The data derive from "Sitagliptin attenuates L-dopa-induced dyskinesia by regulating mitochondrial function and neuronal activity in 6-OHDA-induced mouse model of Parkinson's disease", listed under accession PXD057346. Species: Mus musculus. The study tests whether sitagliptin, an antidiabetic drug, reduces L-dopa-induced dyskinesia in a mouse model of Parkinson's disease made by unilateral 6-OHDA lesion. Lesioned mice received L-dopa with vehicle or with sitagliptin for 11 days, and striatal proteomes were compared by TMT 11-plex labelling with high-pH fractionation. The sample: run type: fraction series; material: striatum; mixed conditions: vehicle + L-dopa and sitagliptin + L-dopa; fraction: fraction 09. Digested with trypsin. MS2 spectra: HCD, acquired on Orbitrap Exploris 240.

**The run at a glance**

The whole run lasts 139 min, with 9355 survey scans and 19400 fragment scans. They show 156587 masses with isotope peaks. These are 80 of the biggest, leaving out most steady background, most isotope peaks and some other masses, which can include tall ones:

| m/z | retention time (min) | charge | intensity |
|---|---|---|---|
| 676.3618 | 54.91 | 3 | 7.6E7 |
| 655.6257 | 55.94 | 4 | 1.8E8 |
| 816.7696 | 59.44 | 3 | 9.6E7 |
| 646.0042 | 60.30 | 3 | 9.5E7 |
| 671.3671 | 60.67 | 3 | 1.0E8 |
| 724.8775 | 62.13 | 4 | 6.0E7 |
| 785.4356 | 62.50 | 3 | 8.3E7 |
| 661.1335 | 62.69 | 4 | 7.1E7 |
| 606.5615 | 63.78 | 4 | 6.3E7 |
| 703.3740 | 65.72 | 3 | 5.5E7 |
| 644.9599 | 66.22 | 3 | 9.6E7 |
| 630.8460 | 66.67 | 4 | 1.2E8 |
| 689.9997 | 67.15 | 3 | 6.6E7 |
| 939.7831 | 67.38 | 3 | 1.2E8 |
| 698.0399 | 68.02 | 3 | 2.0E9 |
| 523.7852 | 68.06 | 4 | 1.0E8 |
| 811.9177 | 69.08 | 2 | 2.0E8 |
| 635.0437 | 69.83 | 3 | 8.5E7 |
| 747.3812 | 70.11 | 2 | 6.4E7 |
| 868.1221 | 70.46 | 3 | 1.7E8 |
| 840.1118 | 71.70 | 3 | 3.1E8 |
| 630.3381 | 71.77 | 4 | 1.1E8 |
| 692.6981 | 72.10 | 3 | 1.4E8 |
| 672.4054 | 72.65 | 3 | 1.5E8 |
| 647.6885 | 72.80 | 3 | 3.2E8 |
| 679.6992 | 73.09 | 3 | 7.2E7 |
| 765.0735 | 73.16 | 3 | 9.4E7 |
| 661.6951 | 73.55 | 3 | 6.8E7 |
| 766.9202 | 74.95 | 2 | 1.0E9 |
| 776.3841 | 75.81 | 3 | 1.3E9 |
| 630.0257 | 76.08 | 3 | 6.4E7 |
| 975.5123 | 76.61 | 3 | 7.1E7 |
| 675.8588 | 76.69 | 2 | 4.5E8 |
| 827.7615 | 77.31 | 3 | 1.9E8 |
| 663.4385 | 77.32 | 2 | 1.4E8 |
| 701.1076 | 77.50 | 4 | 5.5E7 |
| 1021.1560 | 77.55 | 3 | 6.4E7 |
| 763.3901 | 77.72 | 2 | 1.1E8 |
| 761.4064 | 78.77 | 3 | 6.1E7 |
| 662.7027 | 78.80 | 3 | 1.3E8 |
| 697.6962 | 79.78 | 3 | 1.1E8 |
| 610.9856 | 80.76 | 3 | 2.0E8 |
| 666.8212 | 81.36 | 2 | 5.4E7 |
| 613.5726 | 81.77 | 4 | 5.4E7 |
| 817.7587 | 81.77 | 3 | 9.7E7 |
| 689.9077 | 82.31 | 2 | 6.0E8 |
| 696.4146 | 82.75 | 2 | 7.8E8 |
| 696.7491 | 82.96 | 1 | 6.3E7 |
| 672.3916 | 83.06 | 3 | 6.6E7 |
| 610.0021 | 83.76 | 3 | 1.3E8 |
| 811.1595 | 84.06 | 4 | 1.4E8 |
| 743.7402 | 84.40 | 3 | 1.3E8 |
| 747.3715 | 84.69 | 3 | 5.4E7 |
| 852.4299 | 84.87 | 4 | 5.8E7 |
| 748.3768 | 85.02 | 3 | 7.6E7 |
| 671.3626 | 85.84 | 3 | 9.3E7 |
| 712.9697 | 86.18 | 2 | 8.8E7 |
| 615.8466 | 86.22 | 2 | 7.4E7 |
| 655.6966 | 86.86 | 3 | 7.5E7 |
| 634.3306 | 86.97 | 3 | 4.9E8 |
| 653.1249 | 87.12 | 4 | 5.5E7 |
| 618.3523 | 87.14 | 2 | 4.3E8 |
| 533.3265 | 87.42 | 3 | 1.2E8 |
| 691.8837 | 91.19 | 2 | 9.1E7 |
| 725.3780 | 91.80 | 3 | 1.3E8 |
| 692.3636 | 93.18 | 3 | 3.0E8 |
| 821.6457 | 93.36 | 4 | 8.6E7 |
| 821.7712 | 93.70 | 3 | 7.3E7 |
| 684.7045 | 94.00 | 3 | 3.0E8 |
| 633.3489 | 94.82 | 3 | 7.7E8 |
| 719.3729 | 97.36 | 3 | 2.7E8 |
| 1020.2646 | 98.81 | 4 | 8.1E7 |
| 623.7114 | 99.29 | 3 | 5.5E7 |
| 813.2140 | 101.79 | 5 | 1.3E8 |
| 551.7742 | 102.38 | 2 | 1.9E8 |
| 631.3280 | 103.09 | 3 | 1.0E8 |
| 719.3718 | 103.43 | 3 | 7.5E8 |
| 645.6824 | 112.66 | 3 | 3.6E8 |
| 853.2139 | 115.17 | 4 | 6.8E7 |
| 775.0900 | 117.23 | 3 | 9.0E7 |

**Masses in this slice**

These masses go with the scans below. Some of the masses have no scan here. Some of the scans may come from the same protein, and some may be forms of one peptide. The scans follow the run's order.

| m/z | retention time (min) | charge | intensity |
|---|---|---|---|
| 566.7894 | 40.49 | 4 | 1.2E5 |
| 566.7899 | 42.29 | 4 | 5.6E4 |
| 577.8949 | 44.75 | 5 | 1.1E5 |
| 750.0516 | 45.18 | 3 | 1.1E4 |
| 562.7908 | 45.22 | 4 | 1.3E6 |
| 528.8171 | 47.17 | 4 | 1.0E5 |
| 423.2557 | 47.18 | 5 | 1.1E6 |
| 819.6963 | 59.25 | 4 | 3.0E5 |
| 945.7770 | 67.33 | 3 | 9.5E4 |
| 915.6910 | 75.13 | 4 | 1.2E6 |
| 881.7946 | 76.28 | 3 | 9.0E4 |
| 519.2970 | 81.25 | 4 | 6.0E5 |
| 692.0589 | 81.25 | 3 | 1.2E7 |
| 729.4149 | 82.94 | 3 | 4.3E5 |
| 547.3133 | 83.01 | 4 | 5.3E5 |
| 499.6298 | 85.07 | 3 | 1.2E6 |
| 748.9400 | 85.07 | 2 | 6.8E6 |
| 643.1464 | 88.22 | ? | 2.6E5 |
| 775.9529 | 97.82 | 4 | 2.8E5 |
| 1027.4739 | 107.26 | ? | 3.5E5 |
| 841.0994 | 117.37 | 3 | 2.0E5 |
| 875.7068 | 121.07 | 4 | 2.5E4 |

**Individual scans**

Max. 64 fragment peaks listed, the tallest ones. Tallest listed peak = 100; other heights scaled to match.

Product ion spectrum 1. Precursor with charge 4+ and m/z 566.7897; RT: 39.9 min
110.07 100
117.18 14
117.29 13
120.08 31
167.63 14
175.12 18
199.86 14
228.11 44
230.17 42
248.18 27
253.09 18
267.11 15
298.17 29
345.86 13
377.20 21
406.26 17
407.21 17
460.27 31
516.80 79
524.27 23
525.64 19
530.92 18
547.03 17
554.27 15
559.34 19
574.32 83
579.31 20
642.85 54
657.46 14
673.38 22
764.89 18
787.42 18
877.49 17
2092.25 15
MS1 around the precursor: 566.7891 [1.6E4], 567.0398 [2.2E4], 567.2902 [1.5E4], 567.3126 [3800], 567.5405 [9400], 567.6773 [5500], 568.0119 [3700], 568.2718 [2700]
Peaks accounted for:
y1 175.12
y5 2+ 460.27
y6 2+ 516.80
y7 2+ 574.32
y8 2+ 642.85
b1 377.20
b2 524.27
b3-CH4SO 559.34
b4-CH4SO 673.38
b5-CH4SO 787.42
HD internal 253.09
EH internal 267.11
Imm-H 110.07
Imm-F 120.08
intact tag 230.17
Top hit: [TMT6plex]-M[Oxidation]FVNNEHDLQVC[Carbamidomethyl]K[TMT6plex]R
ID confidence: very high, 99%

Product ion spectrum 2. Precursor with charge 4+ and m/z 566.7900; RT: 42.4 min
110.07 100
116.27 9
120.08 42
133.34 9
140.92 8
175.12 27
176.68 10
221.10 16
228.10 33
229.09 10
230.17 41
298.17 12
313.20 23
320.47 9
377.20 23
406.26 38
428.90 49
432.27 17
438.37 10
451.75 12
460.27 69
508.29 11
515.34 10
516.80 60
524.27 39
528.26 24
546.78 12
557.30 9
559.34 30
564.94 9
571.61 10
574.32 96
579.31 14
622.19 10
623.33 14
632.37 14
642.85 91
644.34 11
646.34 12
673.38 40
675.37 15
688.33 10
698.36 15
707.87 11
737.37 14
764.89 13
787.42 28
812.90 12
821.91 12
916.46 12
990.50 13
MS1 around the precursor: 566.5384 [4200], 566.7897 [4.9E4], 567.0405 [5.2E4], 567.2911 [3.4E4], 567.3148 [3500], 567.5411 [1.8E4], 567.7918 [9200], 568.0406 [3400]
The same precursor as scan 1, but 3 min later. Recurring here: scan 1's b1, b2, y1, y5 2+, y6 2+, y7 2+ and y8 2+.
Peaks accounted for:
y1 175.12
y5 2+ 460.27
y6 2+ 516.80
y7 2+ 574.32
y8 2+ 642.85
y8 3+ 428.90
b1 377.20
b2 524.27
b3 623.33
b4 737.37
y2-NH3 515.34
y3-NH3 675.37
y5-NH3 2+ 451.75
y6-NH3 2+ 508.29
y9-H2O 2+ 698.36
y11-NH3 2+ 812.90
b3-CH4SO 559.34
b4-CH4SO 673.38
b5-CH4SO 787.42
b6-CH4SO 916.46
NN internal 229.09
Imm-H 110.07
Imm-F 120.08
intact tag 230.17
Top hit: [TMT6plex]-M[Oxidation]FVNNEHDLQVC[Carbamidomethyl]K[TMT6plex]R
ID confidence: very high, 99%

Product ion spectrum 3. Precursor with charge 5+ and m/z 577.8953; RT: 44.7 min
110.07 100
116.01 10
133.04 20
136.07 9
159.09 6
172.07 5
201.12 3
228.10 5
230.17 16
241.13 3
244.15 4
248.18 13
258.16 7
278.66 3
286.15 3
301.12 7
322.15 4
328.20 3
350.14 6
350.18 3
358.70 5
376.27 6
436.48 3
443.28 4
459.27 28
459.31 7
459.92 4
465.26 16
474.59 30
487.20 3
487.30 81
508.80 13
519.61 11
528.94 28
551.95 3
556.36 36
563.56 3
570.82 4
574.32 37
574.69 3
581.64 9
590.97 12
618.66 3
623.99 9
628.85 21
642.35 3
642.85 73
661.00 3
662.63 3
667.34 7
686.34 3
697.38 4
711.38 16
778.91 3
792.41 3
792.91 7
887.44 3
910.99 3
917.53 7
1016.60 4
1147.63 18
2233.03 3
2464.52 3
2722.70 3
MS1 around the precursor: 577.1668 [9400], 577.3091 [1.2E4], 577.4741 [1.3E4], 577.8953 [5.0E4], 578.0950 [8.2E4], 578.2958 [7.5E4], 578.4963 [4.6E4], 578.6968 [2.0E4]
Peaks accounted for:
y1 376.27
y2 459.31
y3 556.36
y4 2+ 358.70
y6 887.44
b4 917.53
b4 2+ 459.27
b5 1016.60
b5 2+ 508.80
b6 1147.63
b6 2+ 574.32
b7 2+ 642.85
b8 2+ 711.38
b8 3+ 474.59
b9 2+ 792.91
b9 3+ 528.94
b10 3+ 590.97
b11 3+ 623.99
y4-NH3 2+ 350.18
GN internal 172.07
WV-CO internal 258.16
WV internal 286.15
HY internal 301.12
YW-CO internal 322.15
YW internal 350.14
HYW internal 487.20
Imm-H 110.07
Imm-C(cam) 133.04
Imm-Y 136.07
Imm-W 159.09
intact tag 230.17
Top hit: [TMT6plex]-K[TMT6plex]NTDVMHHYWVEGNC[Carbamidomethyl]PT[Dehydrated]K[TMT6plex]
ID confidence: high, 90%

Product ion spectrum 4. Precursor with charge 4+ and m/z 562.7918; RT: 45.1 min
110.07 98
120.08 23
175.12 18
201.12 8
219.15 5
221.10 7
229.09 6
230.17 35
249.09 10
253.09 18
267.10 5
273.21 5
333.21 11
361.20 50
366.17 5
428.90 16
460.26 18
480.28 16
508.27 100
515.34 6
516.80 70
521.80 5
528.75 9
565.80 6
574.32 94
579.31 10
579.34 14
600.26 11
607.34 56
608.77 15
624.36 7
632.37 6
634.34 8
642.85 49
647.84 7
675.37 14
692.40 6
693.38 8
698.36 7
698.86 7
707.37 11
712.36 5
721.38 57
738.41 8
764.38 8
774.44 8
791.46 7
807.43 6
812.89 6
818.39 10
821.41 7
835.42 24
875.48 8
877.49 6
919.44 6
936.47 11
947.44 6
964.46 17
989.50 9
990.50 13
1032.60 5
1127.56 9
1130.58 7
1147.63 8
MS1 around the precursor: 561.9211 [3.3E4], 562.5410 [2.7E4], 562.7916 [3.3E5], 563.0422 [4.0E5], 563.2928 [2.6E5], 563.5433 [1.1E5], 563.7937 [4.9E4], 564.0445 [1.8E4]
Against scan 1, the neutral mass is about 15.99 Da lighter. Recurring here: scan 1's y1, y5 2+, y6 2+, y7 2+ and y8 2+. Moved by the same mass: that scan's b1 to 361.20, b2 to 508.27.
Peaks accounted for:
y1 175.12
y3 692.40
y4 791.46
y5 2+ 460.26
y6 1032.60
y6 2+ 516.80
y7 1147.63
y7 2+ 574.32
y8 2+ 642.85
y8 3+ 428.90
y9 2+ 707.37
y10 2+ 764.38
y11 2+ 821.41
b1 361.20
b2 508.27
b3 607.34
b4 721.38
b5 835.42
b6 964.46
b8 2+ 608.77
y2-NH3 515.34
y3-NH3 675.37
y4-NH3 774.44
y7-NH3 2+ 565.80
y8-NH3 2+ 634.34
y9-H2O 2+ 698.36
y11-NH3 2+ 812.89
b5-NH3 818.39
b6-NH3 947.44
b8-NH3 2+ 600.26
a1 333.21
a2 480.28
a3 579.34
a4 693.38
a5 807.43
a6 936.47
NN internal 229.09
EH-H2O internal 249.09
HD internal 253.09
EH internal 267.10
HDL internal 366.17
Imm-H 110.07
Imm-F 120.08
intact tag 230.17
y9-H2O 2+ isotope 698.86
Top hit: [TMT6plex]-MFVNNEHDLQVC[Carbamidomethyl]K[TMT6plex]R
ID confidence: very high, 99%

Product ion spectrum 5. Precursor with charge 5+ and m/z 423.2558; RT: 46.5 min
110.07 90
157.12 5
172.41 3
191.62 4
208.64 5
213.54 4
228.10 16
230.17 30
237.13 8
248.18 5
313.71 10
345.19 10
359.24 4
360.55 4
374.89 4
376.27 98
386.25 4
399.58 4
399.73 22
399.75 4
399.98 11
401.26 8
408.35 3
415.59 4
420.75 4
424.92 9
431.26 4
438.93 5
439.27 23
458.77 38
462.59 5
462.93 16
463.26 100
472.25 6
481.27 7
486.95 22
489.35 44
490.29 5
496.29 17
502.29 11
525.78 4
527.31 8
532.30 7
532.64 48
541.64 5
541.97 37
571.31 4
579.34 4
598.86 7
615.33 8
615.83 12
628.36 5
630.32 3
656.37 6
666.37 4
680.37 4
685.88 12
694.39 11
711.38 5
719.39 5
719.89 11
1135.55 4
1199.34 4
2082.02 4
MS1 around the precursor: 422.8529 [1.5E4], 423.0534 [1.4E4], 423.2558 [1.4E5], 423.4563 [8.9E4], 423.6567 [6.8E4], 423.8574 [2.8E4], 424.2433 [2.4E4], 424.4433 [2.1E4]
Peaks accounted for:
y1 376.27
y2 489.35
y3 2+ 313.71
y5 2+ 420.75
y8 2+ 598.86
y8 3+ 399.58
y9 2+ 656.37
b1 345.19
b3 2+ 401.26
b4 2+ 458.77
b5 2+ 502.29
b7 3+ 424.92
b8 2+ 694.39
b8 3+ 463.26
b9 3+ 496.29
b10 3+ 541.97
y1-NH3 359.24
y6-NH3 2+ 490.29
b7-NH3 2+ 628.36
b8-NH3 2+ 685.88
VH internal 237.13
DSIR internal 472.25
Imm-H 110.07
intact tag 230.17
Top hit: [TMT6plex]-DVK[TMT6plex]DSIRDVHIK[TMT6plex]
ID confidence: very high, 99%

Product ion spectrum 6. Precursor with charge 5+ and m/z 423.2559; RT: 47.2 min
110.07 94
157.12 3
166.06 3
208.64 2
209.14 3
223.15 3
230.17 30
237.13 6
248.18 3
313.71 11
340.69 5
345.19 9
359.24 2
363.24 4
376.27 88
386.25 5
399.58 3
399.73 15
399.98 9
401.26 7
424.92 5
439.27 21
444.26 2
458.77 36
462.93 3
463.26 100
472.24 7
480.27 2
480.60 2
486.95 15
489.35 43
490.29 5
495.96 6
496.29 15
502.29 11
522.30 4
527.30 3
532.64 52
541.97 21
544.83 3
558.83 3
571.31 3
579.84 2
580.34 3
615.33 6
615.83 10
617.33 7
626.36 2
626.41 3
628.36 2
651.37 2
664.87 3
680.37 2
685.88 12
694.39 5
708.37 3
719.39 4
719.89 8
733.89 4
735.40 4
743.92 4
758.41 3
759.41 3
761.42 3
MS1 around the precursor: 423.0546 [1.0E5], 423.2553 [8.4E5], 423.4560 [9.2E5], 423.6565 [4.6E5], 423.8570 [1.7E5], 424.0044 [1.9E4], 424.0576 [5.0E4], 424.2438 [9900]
The same precursor as scan 5. Recurring here: scan 5's b8 2+, b8 3+, b9 3+, b10 3+, y1, y2, y3 2+ and y8 3+.
Peaks accounted for:
y1 376.27
y2 489.35
y3 626.41
y3 2+ 313.71
y4 2+ 363.24
y8 3+ 399.58
b1 345.19
b2 444.26
b3 2+ 401.26
b4 2+ 458.77
b5 2+ 502.29
b6 2+ 558.83
b7 3+ 424.92
b8 2+ 694.39
b8 3+ 463.26
b9 2+ 743.92
b9 3+ 496.29
b10 3+ 541.97
y1-NH3 359.24
y6-NH3 2+ 490.29
b7-NH3 2+ 628.36
b8-NH3 2+ 685.88
b9-NH3 2+ 735.40
VH-CO internal 209.14
VH internal 237.13
DSIR internal 472.24
Imm-H 110.07
intact tag 230.17
Top hit: [TMT6plex]-DVK[TMT6plex]DSIRDVHIK[TMT6plex]
ID confidence: very high, 99%

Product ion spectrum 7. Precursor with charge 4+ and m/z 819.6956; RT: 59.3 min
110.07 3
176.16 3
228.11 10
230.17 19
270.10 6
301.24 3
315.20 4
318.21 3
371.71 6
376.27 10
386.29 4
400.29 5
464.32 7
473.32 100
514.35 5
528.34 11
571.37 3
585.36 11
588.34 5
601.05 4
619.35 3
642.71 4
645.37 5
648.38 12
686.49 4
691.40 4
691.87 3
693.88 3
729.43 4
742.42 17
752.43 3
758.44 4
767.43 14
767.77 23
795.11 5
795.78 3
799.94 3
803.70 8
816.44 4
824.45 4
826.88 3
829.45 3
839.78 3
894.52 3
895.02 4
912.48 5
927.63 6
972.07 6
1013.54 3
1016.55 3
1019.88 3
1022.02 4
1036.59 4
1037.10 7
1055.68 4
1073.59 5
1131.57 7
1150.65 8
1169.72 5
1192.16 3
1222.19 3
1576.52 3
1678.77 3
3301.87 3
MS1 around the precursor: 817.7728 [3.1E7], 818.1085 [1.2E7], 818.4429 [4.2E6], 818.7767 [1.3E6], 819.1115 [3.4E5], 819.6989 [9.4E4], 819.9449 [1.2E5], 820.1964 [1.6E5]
Peaks accounted for:
y1 376.27
y2 473.32
y3 588.34
y4 645.37
y5 742.42
y5 2+ 371.71
y6 829.45
b2 686.49
b3 2+ 400.29
b4 927.63
b4 2+ 464.32
b5 1055.68
b5 2+ 528.34
b6 1169.72
b6 2+ 585.36
b11 2+ 972.07
b11 3+ 648.38
b12 2+ 1036.59
b12 3+ 691.40
b14 2+ 1150.65
b14 3+ 767.43
b15 3+ 816.44
y7-CH4SO 912.48
a1 301.24
precursor-CH4SO 4+ 803.70
PGD internal 270.10
intact tag 230.17
b14 3+ isotope 767.77
b12 2+ isotope 1037.10
Top hit: [TMT6plex]-VK[TMT6plex]LQQNPGK[TMT6plex]FDELDM[Oxidation]SPGDPK[TMT6plex]
ID confidence: very high, 99%

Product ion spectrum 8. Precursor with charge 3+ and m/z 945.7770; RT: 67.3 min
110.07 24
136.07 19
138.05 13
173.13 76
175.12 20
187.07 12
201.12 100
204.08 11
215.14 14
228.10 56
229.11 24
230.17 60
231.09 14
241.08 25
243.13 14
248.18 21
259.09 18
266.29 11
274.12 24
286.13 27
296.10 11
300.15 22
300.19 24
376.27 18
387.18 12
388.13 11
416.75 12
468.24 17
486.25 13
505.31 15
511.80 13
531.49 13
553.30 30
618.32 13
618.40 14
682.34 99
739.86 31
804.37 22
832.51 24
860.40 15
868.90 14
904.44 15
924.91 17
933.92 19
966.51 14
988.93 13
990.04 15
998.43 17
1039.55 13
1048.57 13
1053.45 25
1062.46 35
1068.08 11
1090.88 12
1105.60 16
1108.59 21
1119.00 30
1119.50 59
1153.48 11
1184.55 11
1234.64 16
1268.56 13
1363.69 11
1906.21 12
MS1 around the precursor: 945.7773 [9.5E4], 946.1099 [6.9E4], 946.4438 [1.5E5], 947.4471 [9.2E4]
Peaks accounted for:
y1 175.12
y5 832.51
y5 2+ 416.75
y7 1048.57
y8 1105.60
y8 2+ 553.30
y9 1234.64
y10 1363.69
y10 2+ 682.34
y11 2+ 739.86
y12 2+ 804.37
y13 2+ 868.90
y16 2+ 1062.46
y17 2+ 1119.00
y20 2+ 1268.56
b2 201.12
b3 300.19
b5 486.25
y14-NH3 2+ 924.91
y15-H2O 2+ 988.93
y16-H2O 2+ 1053.45
b5-H2O 468.24
a2 173.13
EG internal 187.07
IE-CO internal 215.14
VE internal 229.11
EE-CO internal 231.09
EE-H2O internal 241.08
IE internal 243.13
EE internal 259.09
VEG internal 286.13
EGI internal 300.15
EEE internal 388.13
intact tag 230.17
y17 2+ isotope 1119.50
Top hit: SIVEGIIEEEEEDEEGSESVNK[TMT6plex]R
ID confidence: very high, 99%

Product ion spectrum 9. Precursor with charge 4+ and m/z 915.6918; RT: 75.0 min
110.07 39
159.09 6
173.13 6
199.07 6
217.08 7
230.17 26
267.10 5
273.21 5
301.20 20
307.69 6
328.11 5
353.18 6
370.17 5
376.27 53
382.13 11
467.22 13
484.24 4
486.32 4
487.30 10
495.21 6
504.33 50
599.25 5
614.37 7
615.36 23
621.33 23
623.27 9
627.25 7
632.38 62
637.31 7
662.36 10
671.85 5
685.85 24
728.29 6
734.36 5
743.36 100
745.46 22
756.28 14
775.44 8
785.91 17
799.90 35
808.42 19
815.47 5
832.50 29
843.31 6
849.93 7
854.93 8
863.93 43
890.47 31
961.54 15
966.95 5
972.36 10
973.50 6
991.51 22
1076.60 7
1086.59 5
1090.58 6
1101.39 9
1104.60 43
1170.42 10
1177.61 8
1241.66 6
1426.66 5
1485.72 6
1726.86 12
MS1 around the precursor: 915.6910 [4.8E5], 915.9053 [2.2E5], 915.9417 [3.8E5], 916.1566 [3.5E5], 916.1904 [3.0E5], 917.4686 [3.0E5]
Peaks accounted for:
y1 376.27
y2 504.33
y3 632.38
y4 745.46
y5 832.50
y6 961.54
y7 1090.58
y8 1177.61
y15 2+ 966.95
b1 301.20
b4 662.36
b5 775.44
b6 890.47
b7 991.51
b8 1104.60
b9 1241.66
b9 2+ 621.33
b10 2+ 685.85
b11 1485.72
b11 2+ 743.36
b12 2+ 799.90
b13 1726.86
b13 2+ 863.93
y2-H2O 486.32
y2-NH3 487.30
y3-H2O 614.37
y3-NH3 615.36
y5-NH3 815.47
b7-H2O 973.50
b8-H2O 1086.59
b11-H2O 2+ 734.36
b13-H2O 2+ 854.93
a1 273.21
a8 1076.60
DT-H2O internal 199.07
DT internal 217.08
HE internal 267.10
PPGT internal 353.18
PGTN internal 370.17
HED internal 382.13
DTLH internal 467.22
LHED internal 495.21
PPGTNC[Carbamidomethyl] internal 627.25
Imm-H 110.07
intact tag 230.17
Top hit: [TMT6plex]-APYTLDTLHEDLQPPGTNC[Carbamidomethyl]ESEESIQQK[TMT6plex] at M+1
ID confidence: very high, 98%

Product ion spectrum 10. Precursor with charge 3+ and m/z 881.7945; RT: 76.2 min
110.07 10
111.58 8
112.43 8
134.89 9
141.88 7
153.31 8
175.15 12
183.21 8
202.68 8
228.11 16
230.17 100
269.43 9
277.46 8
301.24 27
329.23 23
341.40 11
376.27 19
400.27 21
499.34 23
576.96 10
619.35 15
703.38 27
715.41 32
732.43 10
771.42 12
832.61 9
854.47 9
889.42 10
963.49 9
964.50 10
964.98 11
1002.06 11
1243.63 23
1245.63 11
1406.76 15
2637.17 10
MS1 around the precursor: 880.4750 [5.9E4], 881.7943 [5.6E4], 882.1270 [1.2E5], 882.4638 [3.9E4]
Peaks accounted for:
y1 376.27
y3 619.35
y4 732.43
y6 963.49
y12 2+ 964.98
b1 329.23
b2 400.27
b3 499.34
b5 715.41
b9 2+ 703.38
a1 301.24
intact tag 230.17
y6 isotope 964.50
Top hit: [TMT6plex]-VAVTDMK[TMT6plex]SDFQAC[Carbamidomethyl]LNEK[TMT6plex]
ID confidence: very high, 99%

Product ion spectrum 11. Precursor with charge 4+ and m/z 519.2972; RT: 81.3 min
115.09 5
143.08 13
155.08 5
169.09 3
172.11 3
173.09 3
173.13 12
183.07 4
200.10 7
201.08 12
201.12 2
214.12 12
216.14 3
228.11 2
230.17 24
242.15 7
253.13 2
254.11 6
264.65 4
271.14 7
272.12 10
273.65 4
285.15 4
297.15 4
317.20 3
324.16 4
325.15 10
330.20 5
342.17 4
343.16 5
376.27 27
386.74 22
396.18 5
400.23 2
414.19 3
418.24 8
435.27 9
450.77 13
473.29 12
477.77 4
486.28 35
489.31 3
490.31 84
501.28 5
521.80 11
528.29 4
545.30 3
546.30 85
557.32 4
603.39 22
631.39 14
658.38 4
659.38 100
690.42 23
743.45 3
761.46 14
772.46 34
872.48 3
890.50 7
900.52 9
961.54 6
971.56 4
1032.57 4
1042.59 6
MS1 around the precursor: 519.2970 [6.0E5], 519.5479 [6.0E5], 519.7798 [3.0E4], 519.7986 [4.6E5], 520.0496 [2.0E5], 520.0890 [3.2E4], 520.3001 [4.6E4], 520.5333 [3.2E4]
Peaks accounted for:
y1 376.27
y2 490.31
y3 603.39
y4 690.42
y5 761.46
y6 890.50
y7 961.54
y8 1032.57
b1 317.20
b2 418.24
b3 546.30
b4 659.38
b5 772.46
b6 900.52
b7 971.56
b8 1042.59
y2-NH3 473.29
y5-H2O 743.45
b2-H2O 400.23
b3-H2O 528.29
a4 631.39
AA-CO internal 115.09
AA internal 143.08
QA-CO internal 172.11
AE-CO internal 173.09
SL-CO internal 173.13
AE-H2O internal 183.07
QA internal 200.10
AE internal 201.08
SL internal 201.12
AAA internal 214.12
QL internal 242.15
AAE-H2O internal 254.11
QAA internal 271.14
AAE internal 272.12
AAAA internal 285.15
QAAA internal 342.17
AAAE internal 343.16
intact tag 230.17
Top hit: [TMT6plex]-STQLLQAAAAEASLNK[TMT6plex]
ID confidence: very high, 99%

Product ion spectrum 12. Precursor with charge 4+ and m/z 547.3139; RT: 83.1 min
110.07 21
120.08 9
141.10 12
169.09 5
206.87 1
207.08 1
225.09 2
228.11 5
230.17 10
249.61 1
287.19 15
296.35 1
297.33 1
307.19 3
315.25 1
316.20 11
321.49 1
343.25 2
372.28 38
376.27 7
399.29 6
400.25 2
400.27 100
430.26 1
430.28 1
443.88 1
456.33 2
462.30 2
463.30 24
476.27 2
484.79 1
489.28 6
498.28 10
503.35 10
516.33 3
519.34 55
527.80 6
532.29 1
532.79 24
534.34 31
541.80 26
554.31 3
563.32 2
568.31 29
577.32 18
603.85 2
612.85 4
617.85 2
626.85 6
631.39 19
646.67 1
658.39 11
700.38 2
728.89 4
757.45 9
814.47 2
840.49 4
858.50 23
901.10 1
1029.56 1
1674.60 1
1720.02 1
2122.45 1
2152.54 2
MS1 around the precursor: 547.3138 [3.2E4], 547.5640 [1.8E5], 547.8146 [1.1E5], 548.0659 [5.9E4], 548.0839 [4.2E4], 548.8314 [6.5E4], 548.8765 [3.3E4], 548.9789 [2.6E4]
Peaks accounted for:
y1 376.27
y2 463.30
y3 534.34
y4 631.39
y4 2+ 316.20
b1 343.25
b2 456.33
b4 658.39
b5 757.45
b6 858.50
b7 2+ 498.28
b8 2+ 541.80
b9 2+ 577.32
b10 2+ 626.85
b11 2+ 700.38
b12 2+ 728.89
y3-H2O 516.33
y4-H2O 2+ 307.19
b6-H2O 840.49
b7-H2O 2+ 489.28
b8-H2O 2+ 532.79
b9-H2O 2+ 568.31
b10-H2O 2+ 617.85
a1 315.25
PA-CO internal 141.10
PA internal 169.09
HS-H2O internal 207.08
HS internal 225.09
Imm-H 110.07
Imm-F 120.08
intact tag 230.17
Top hit: [TMT6plex]-ILSDVTHSAVFGVPASK[TMT6plex]
ID confidence: very high, 99%

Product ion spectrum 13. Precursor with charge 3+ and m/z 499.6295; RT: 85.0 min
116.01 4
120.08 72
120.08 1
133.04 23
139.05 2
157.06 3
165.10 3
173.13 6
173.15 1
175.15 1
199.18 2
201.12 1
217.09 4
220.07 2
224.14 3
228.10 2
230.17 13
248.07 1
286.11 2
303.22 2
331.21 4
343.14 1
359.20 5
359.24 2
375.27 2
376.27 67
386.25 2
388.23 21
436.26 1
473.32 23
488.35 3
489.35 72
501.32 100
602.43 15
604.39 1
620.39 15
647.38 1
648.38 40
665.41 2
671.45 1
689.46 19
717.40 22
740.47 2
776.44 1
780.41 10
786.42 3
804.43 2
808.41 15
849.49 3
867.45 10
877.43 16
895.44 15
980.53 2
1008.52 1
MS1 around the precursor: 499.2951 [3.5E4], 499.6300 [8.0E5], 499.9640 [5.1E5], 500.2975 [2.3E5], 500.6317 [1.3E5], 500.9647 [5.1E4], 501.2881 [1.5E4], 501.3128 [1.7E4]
Peaks accounted for:
y1 376.27
y2 489.35
y3 602.43
y4 689.46
y5 849.49
b1 331.21
b2 388.23
b3 501.32
b4 648.38
b5 808.41
b6 895.44
b7 1008.52
y1-NH3 359.24
y4-H2O 671.45
b6-H2O 877.43
a1 303.22
a3 473.32
a4 620.39
a5 780.41
a6 867.45
a7 980.53
SL-CO internal 173.13
SL internal 201.12
C[Carbamidomethyl]S-CO internal 220.07
C[Carbamidomethyl]S internal 248.07
Imm-F 120.08
Imm-C(cam) 133.04
intact tag 230.17
Top hit: [TMT6plex]-TGLFC[Carbamidomethyl]SLIK[TMT6plex]
ID confidence: very high, 99%

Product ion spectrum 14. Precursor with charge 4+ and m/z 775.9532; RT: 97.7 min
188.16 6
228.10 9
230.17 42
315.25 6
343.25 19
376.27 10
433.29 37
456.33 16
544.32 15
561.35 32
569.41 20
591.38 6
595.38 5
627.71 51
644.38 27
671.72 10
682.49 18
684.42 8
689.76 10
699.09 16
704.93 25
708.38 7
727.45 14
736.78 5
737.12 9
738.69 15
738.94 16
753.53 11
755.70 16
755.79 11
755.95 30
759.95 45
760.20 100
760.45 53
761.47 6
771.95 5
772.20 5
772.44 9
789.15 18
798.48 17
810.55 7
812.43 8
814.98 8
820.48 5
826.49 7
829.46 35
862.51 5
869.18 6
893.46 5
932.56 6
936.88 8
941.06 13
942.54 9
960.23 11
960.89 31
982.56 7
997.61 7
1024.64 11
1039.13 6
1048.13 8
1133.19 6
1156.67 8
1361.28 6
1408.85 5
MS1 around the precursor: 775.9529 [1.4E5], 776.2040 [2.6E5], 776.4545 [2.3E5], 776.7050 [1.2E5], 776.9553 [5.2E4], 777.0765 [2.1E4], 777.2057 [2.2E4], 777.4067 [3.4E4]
Peaks accounted for:
y1 376.27
y2 433.29
y3 561.35
y4 708.38
y6 893.46
b1 343.25
b2 456.33
b3 569.41
b4 682.49
b5 753.53
b6 810.55
b8 1024.64
b11 1408.85
b11 2+ 704.93
b13 2+ 941.06
b13 3+ 627.71
b14 2+ 997.61
b15 2+ 1048.13
b15 3+ 699.09
b16 3+ 736.78
b17 2+ 1133.19
b17 3+ 755.79
b18 3+ 798.48
y3-NH3 544.32
y4-CH4SO 644.38
y5-CH4SO 772.44
y6-CH4SO 829.46
y7-CH4SO 942.54
y9-CH4SO 1156.67
b13-NH3 2+ 932.56
b15-H2O 2+ 1039.13
a1 315.25
precursor-CH4SO 4+ 759.95
intact tag 230.17
b16 3+ isotope 737.12
precursor-CH4SO 4+ isotope 760.20
precursor-CH4SO 4+ 2nd isotope 760.45
Top hit: [TMT6plex]-LLLLAGVDRLDK[TMT6plex]DLTIGQM[Oxidation]QGK[TMT6plex]
ID confidence: very high, 99%

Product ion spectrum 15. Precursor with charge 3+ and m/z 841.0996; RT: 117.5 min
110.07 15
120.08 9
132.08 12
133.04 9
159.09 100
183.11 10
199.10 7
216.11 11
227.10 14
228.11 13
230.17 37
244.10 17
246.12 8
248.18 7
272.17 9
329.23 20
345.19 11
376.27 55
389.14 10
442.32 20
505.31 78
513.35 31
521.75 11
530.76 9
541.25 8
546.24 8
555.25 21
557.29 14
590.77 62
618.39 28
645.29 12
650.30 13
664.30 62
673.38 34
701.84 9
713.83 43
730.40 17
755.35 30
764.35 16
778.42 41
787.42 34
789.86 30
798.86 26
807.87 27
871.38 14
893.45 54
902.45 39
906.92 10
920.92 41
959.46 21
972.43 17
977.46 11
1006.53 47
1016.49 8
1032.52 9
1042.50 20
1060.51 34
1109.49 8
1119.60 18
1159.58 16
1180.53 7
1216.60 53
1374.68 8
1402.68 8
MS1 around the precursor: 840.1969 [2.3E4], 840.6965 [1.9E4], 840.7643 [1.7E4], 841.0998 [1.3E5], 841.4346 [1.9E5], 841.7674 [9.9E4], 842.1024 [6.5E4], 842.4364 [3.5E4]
Peaks accounted for:
y1 376.27
y2 505.31
y3 618.39
y4 778.42
y5 893.45
y6 1006.53
y7 1119.60
b1 329.23
b2 442.32
b3 513.35
b4 673.38
b5 730.40
b6 787.42
b7 902.45
b8 959.46
b9 1060.51
b10 1159.58
b11 1216.60
b12 1402.68
b9-H2O 1042.50
a9 1032.52
a12 1374.68
GW-CO internal 216.11
GW internal 244.10
LDC[Carbamidomethyl] internal 389.14
Imm-C(cam) 133.04
Imm-W 159.09
intact tag 230.17
Top hit: [TMT6plex]-VLAC[Carbamidomethyl]GGDGTVGWILDC[Carbamidomethyl]IEK[TMT6plex]
ID confidence: very high, 99%

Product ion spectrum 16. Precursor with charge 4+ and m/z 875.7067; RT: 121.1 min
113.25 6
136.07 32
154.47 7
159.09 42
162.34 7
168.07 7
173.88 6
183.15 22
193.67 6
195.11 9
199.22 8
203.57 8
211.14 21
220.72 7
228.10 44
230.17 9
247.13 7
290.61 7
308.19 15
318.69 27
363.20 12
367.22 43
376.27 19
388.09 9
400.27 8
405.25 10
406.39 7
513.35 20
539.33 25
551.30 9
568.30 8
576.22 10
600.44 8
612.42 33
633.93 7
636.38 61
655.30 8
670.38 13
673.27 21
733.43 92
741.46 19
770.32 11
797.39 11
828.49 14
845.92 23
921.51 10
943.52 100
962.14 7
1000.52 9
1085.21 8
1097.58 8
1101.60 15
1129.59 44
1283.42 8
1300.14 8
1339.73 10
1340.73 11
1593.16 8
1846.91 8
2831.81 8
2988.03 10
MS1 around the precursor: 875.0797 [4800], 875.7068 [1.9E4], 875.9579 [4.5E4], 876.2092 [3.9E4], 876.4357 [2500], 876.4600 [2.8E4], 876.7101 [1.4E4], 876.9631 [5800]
Peaks accounted for:
y1 376.27
y2 539.33
y3 636.38
y3 2+ 318.69
y4 733.43
y4 2+ 367.22
y6 921.51
y12 2+ 797.39
y13 2+ 845.92
b2 400.27
b3 513.35
b4 612.42
b5 741.46
b6 828.49
b7 943.52
b8 1129.59
b10 1339.73
a8 1101.60
PL-CO internal 183.15
PP internal 195.11
PL internal 211.14
PPL internal 308.19
PPPA internal 363.20
PPLP internal 405.25
PLYPP internal 568.30
PAYED internal 576.22
PPPAYE internal 655.30
PPAYED internal 673.27
Imm-Y 136.07
Imm-W 159.09
intact tag 230.17
b10 isotope 1340.73
Top hit: [TMT6plex]-GLLVESDWPLYPPLPPPAYEDSTPPYK[TMT6plex]
ID confidence: very high, 99%

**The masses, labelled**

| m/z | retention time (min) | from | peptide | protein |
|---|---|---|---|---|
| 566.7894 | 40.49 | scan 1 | [TMT6plex]-M[Oxidation]FVNNEHDLQVC[Carbamidomethyl]K[TMT6plex]R | Aak1 |
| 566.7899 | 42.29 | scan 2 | [TMT6plex]-M[Oxidation]FVNNEHDLQVC[Carbamidomethyl]K[TMT6plex]R | Aak1 |
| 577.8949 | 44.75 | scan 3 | [TMT6plex]-K[TMT6plex]NTDVMHHYWVEGNC[Carbamidomethyl]PT[Dehydrated]K[TMT6plex] | Dgkb |
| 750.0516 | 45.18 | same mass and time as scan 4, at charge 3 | [TMT6plex]-MFVNNEHDLQVC[Carbamidomethyl]K[TMT6plex]R | Aak1 |
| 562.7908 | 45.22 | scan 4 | [TMT6plex]-MFVNNEHDLQVC[Carbamidomethyl]K[TMT6plex]R | Aak1 |
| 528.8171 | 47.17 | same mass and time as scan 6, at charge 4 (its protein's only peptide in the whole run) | [TMT6plex]-DVK[TMT6plex]DSIRDVHIK[TMT6plex] | Nt5dc3 (rests on one peptide) |
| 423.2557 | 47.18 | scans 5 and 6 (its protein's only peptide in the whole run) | [TMT6plex]-DVK[TMT6plex]DSIRDVHIK[TMT6plex] | Nt5dc3 (rests on one peptide) |
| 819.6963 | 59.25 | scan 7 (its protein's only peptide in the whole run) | [TMT6plex]-VK[TMT6plex]LQQNPGK[TMT6plex]FDELDM[Oxidation]SPGDPK[TMT6plex] | Tbc1d10a (rests on one peptide) |
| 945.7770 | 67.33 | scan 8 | SIVEGIIEEEEEDEEGSESVNK[TMT6plex]R | Ppme1 |
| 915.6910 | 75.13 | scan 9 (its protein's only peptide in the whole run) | [TMT6plex]-APYTLDTLHEDLQPPGTNC[Carbamidomethyl]ESEESIQQK[TMT6plex] at M+1 | Las1l (rests on one peptide) |
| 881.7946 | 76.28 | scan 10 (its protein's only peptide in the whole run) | [TMT6plex]-VAVTDMK[TMT6plex]SDFQAC[Carbamidomethyl]LNEK[TMT6plex] | Ireb2 (rests on one peptide) |
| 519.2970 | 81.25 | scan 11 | [TMT6plex]-STQLLQAAAAEASLNK[TMT6plex] | Aak1 |
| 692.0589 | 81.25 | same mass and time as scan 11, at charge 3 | [TMT6plex]-STQLLQAAAAEASLNK[TMT6plex] | Aak1 |
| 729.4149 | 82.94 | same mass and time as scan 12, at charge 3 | [TMT6plex]-ILSDVTHSAVFGVPASK[TMT6plex] | Aak1 |
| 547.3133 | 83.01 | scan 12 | [TMT6plex]-ILSDVTHSAVFGVPASK[TMT6plex] | Aak1 |
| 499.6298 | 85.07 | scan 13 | [TMT6plex]-TGLFC[Carbamidomethyl]SLIK[TMT6plex] | Dgkb |
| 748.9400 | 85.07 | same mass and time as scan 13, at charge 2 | [TMT6plex]-TGLFC[Carbamidomethyl]SLIK[TMT6plex] | Dgkb |
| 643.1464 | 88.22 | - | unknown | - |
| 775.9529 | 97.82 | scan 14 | [TMT6plex]-LLLLAGVDRLDK[TMT6plex]DLTIGQM[Oxidation]QGK[TMT6plex] | Ppme1 |
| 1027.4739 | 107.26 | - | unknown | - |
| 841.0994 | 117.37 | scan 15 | [TMT6plex]-VLAC[Carbamidomethyl]GGDGTVGWILDC[Carbamidomethyl]IEK[TMT6plex] | Dgkb |
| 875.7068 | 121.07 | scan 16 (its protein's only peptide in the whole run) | [TMT6plex]-GLLVESDWPLYPPLPPPAYEDSTPPYK[TMT6plex] | Tmem59l (rests on one peptide) |

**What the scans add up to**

- Scans 1, 2, 4, 11 and 12: 3 peptides of AP2-associated protein kinase 1 (Aak1, Q3UHJ0). These scans cover residues 76-89 and 633-665 of its 959 residues.
- Scans 3, 13 and 15: 3 peptides of Diacylglycerol kinase beta (Dgkb, Q6NS52). These scans cover residues 302-319, 489-507 and 786-794 of its 802 residues.
- Scans 8 and 14: 2 peptides of Protein phosphatase methylesterase 1 (Ppme1, Q8BVQ5). These scans cover residues 249-271 and 317-338 of its 386 residues.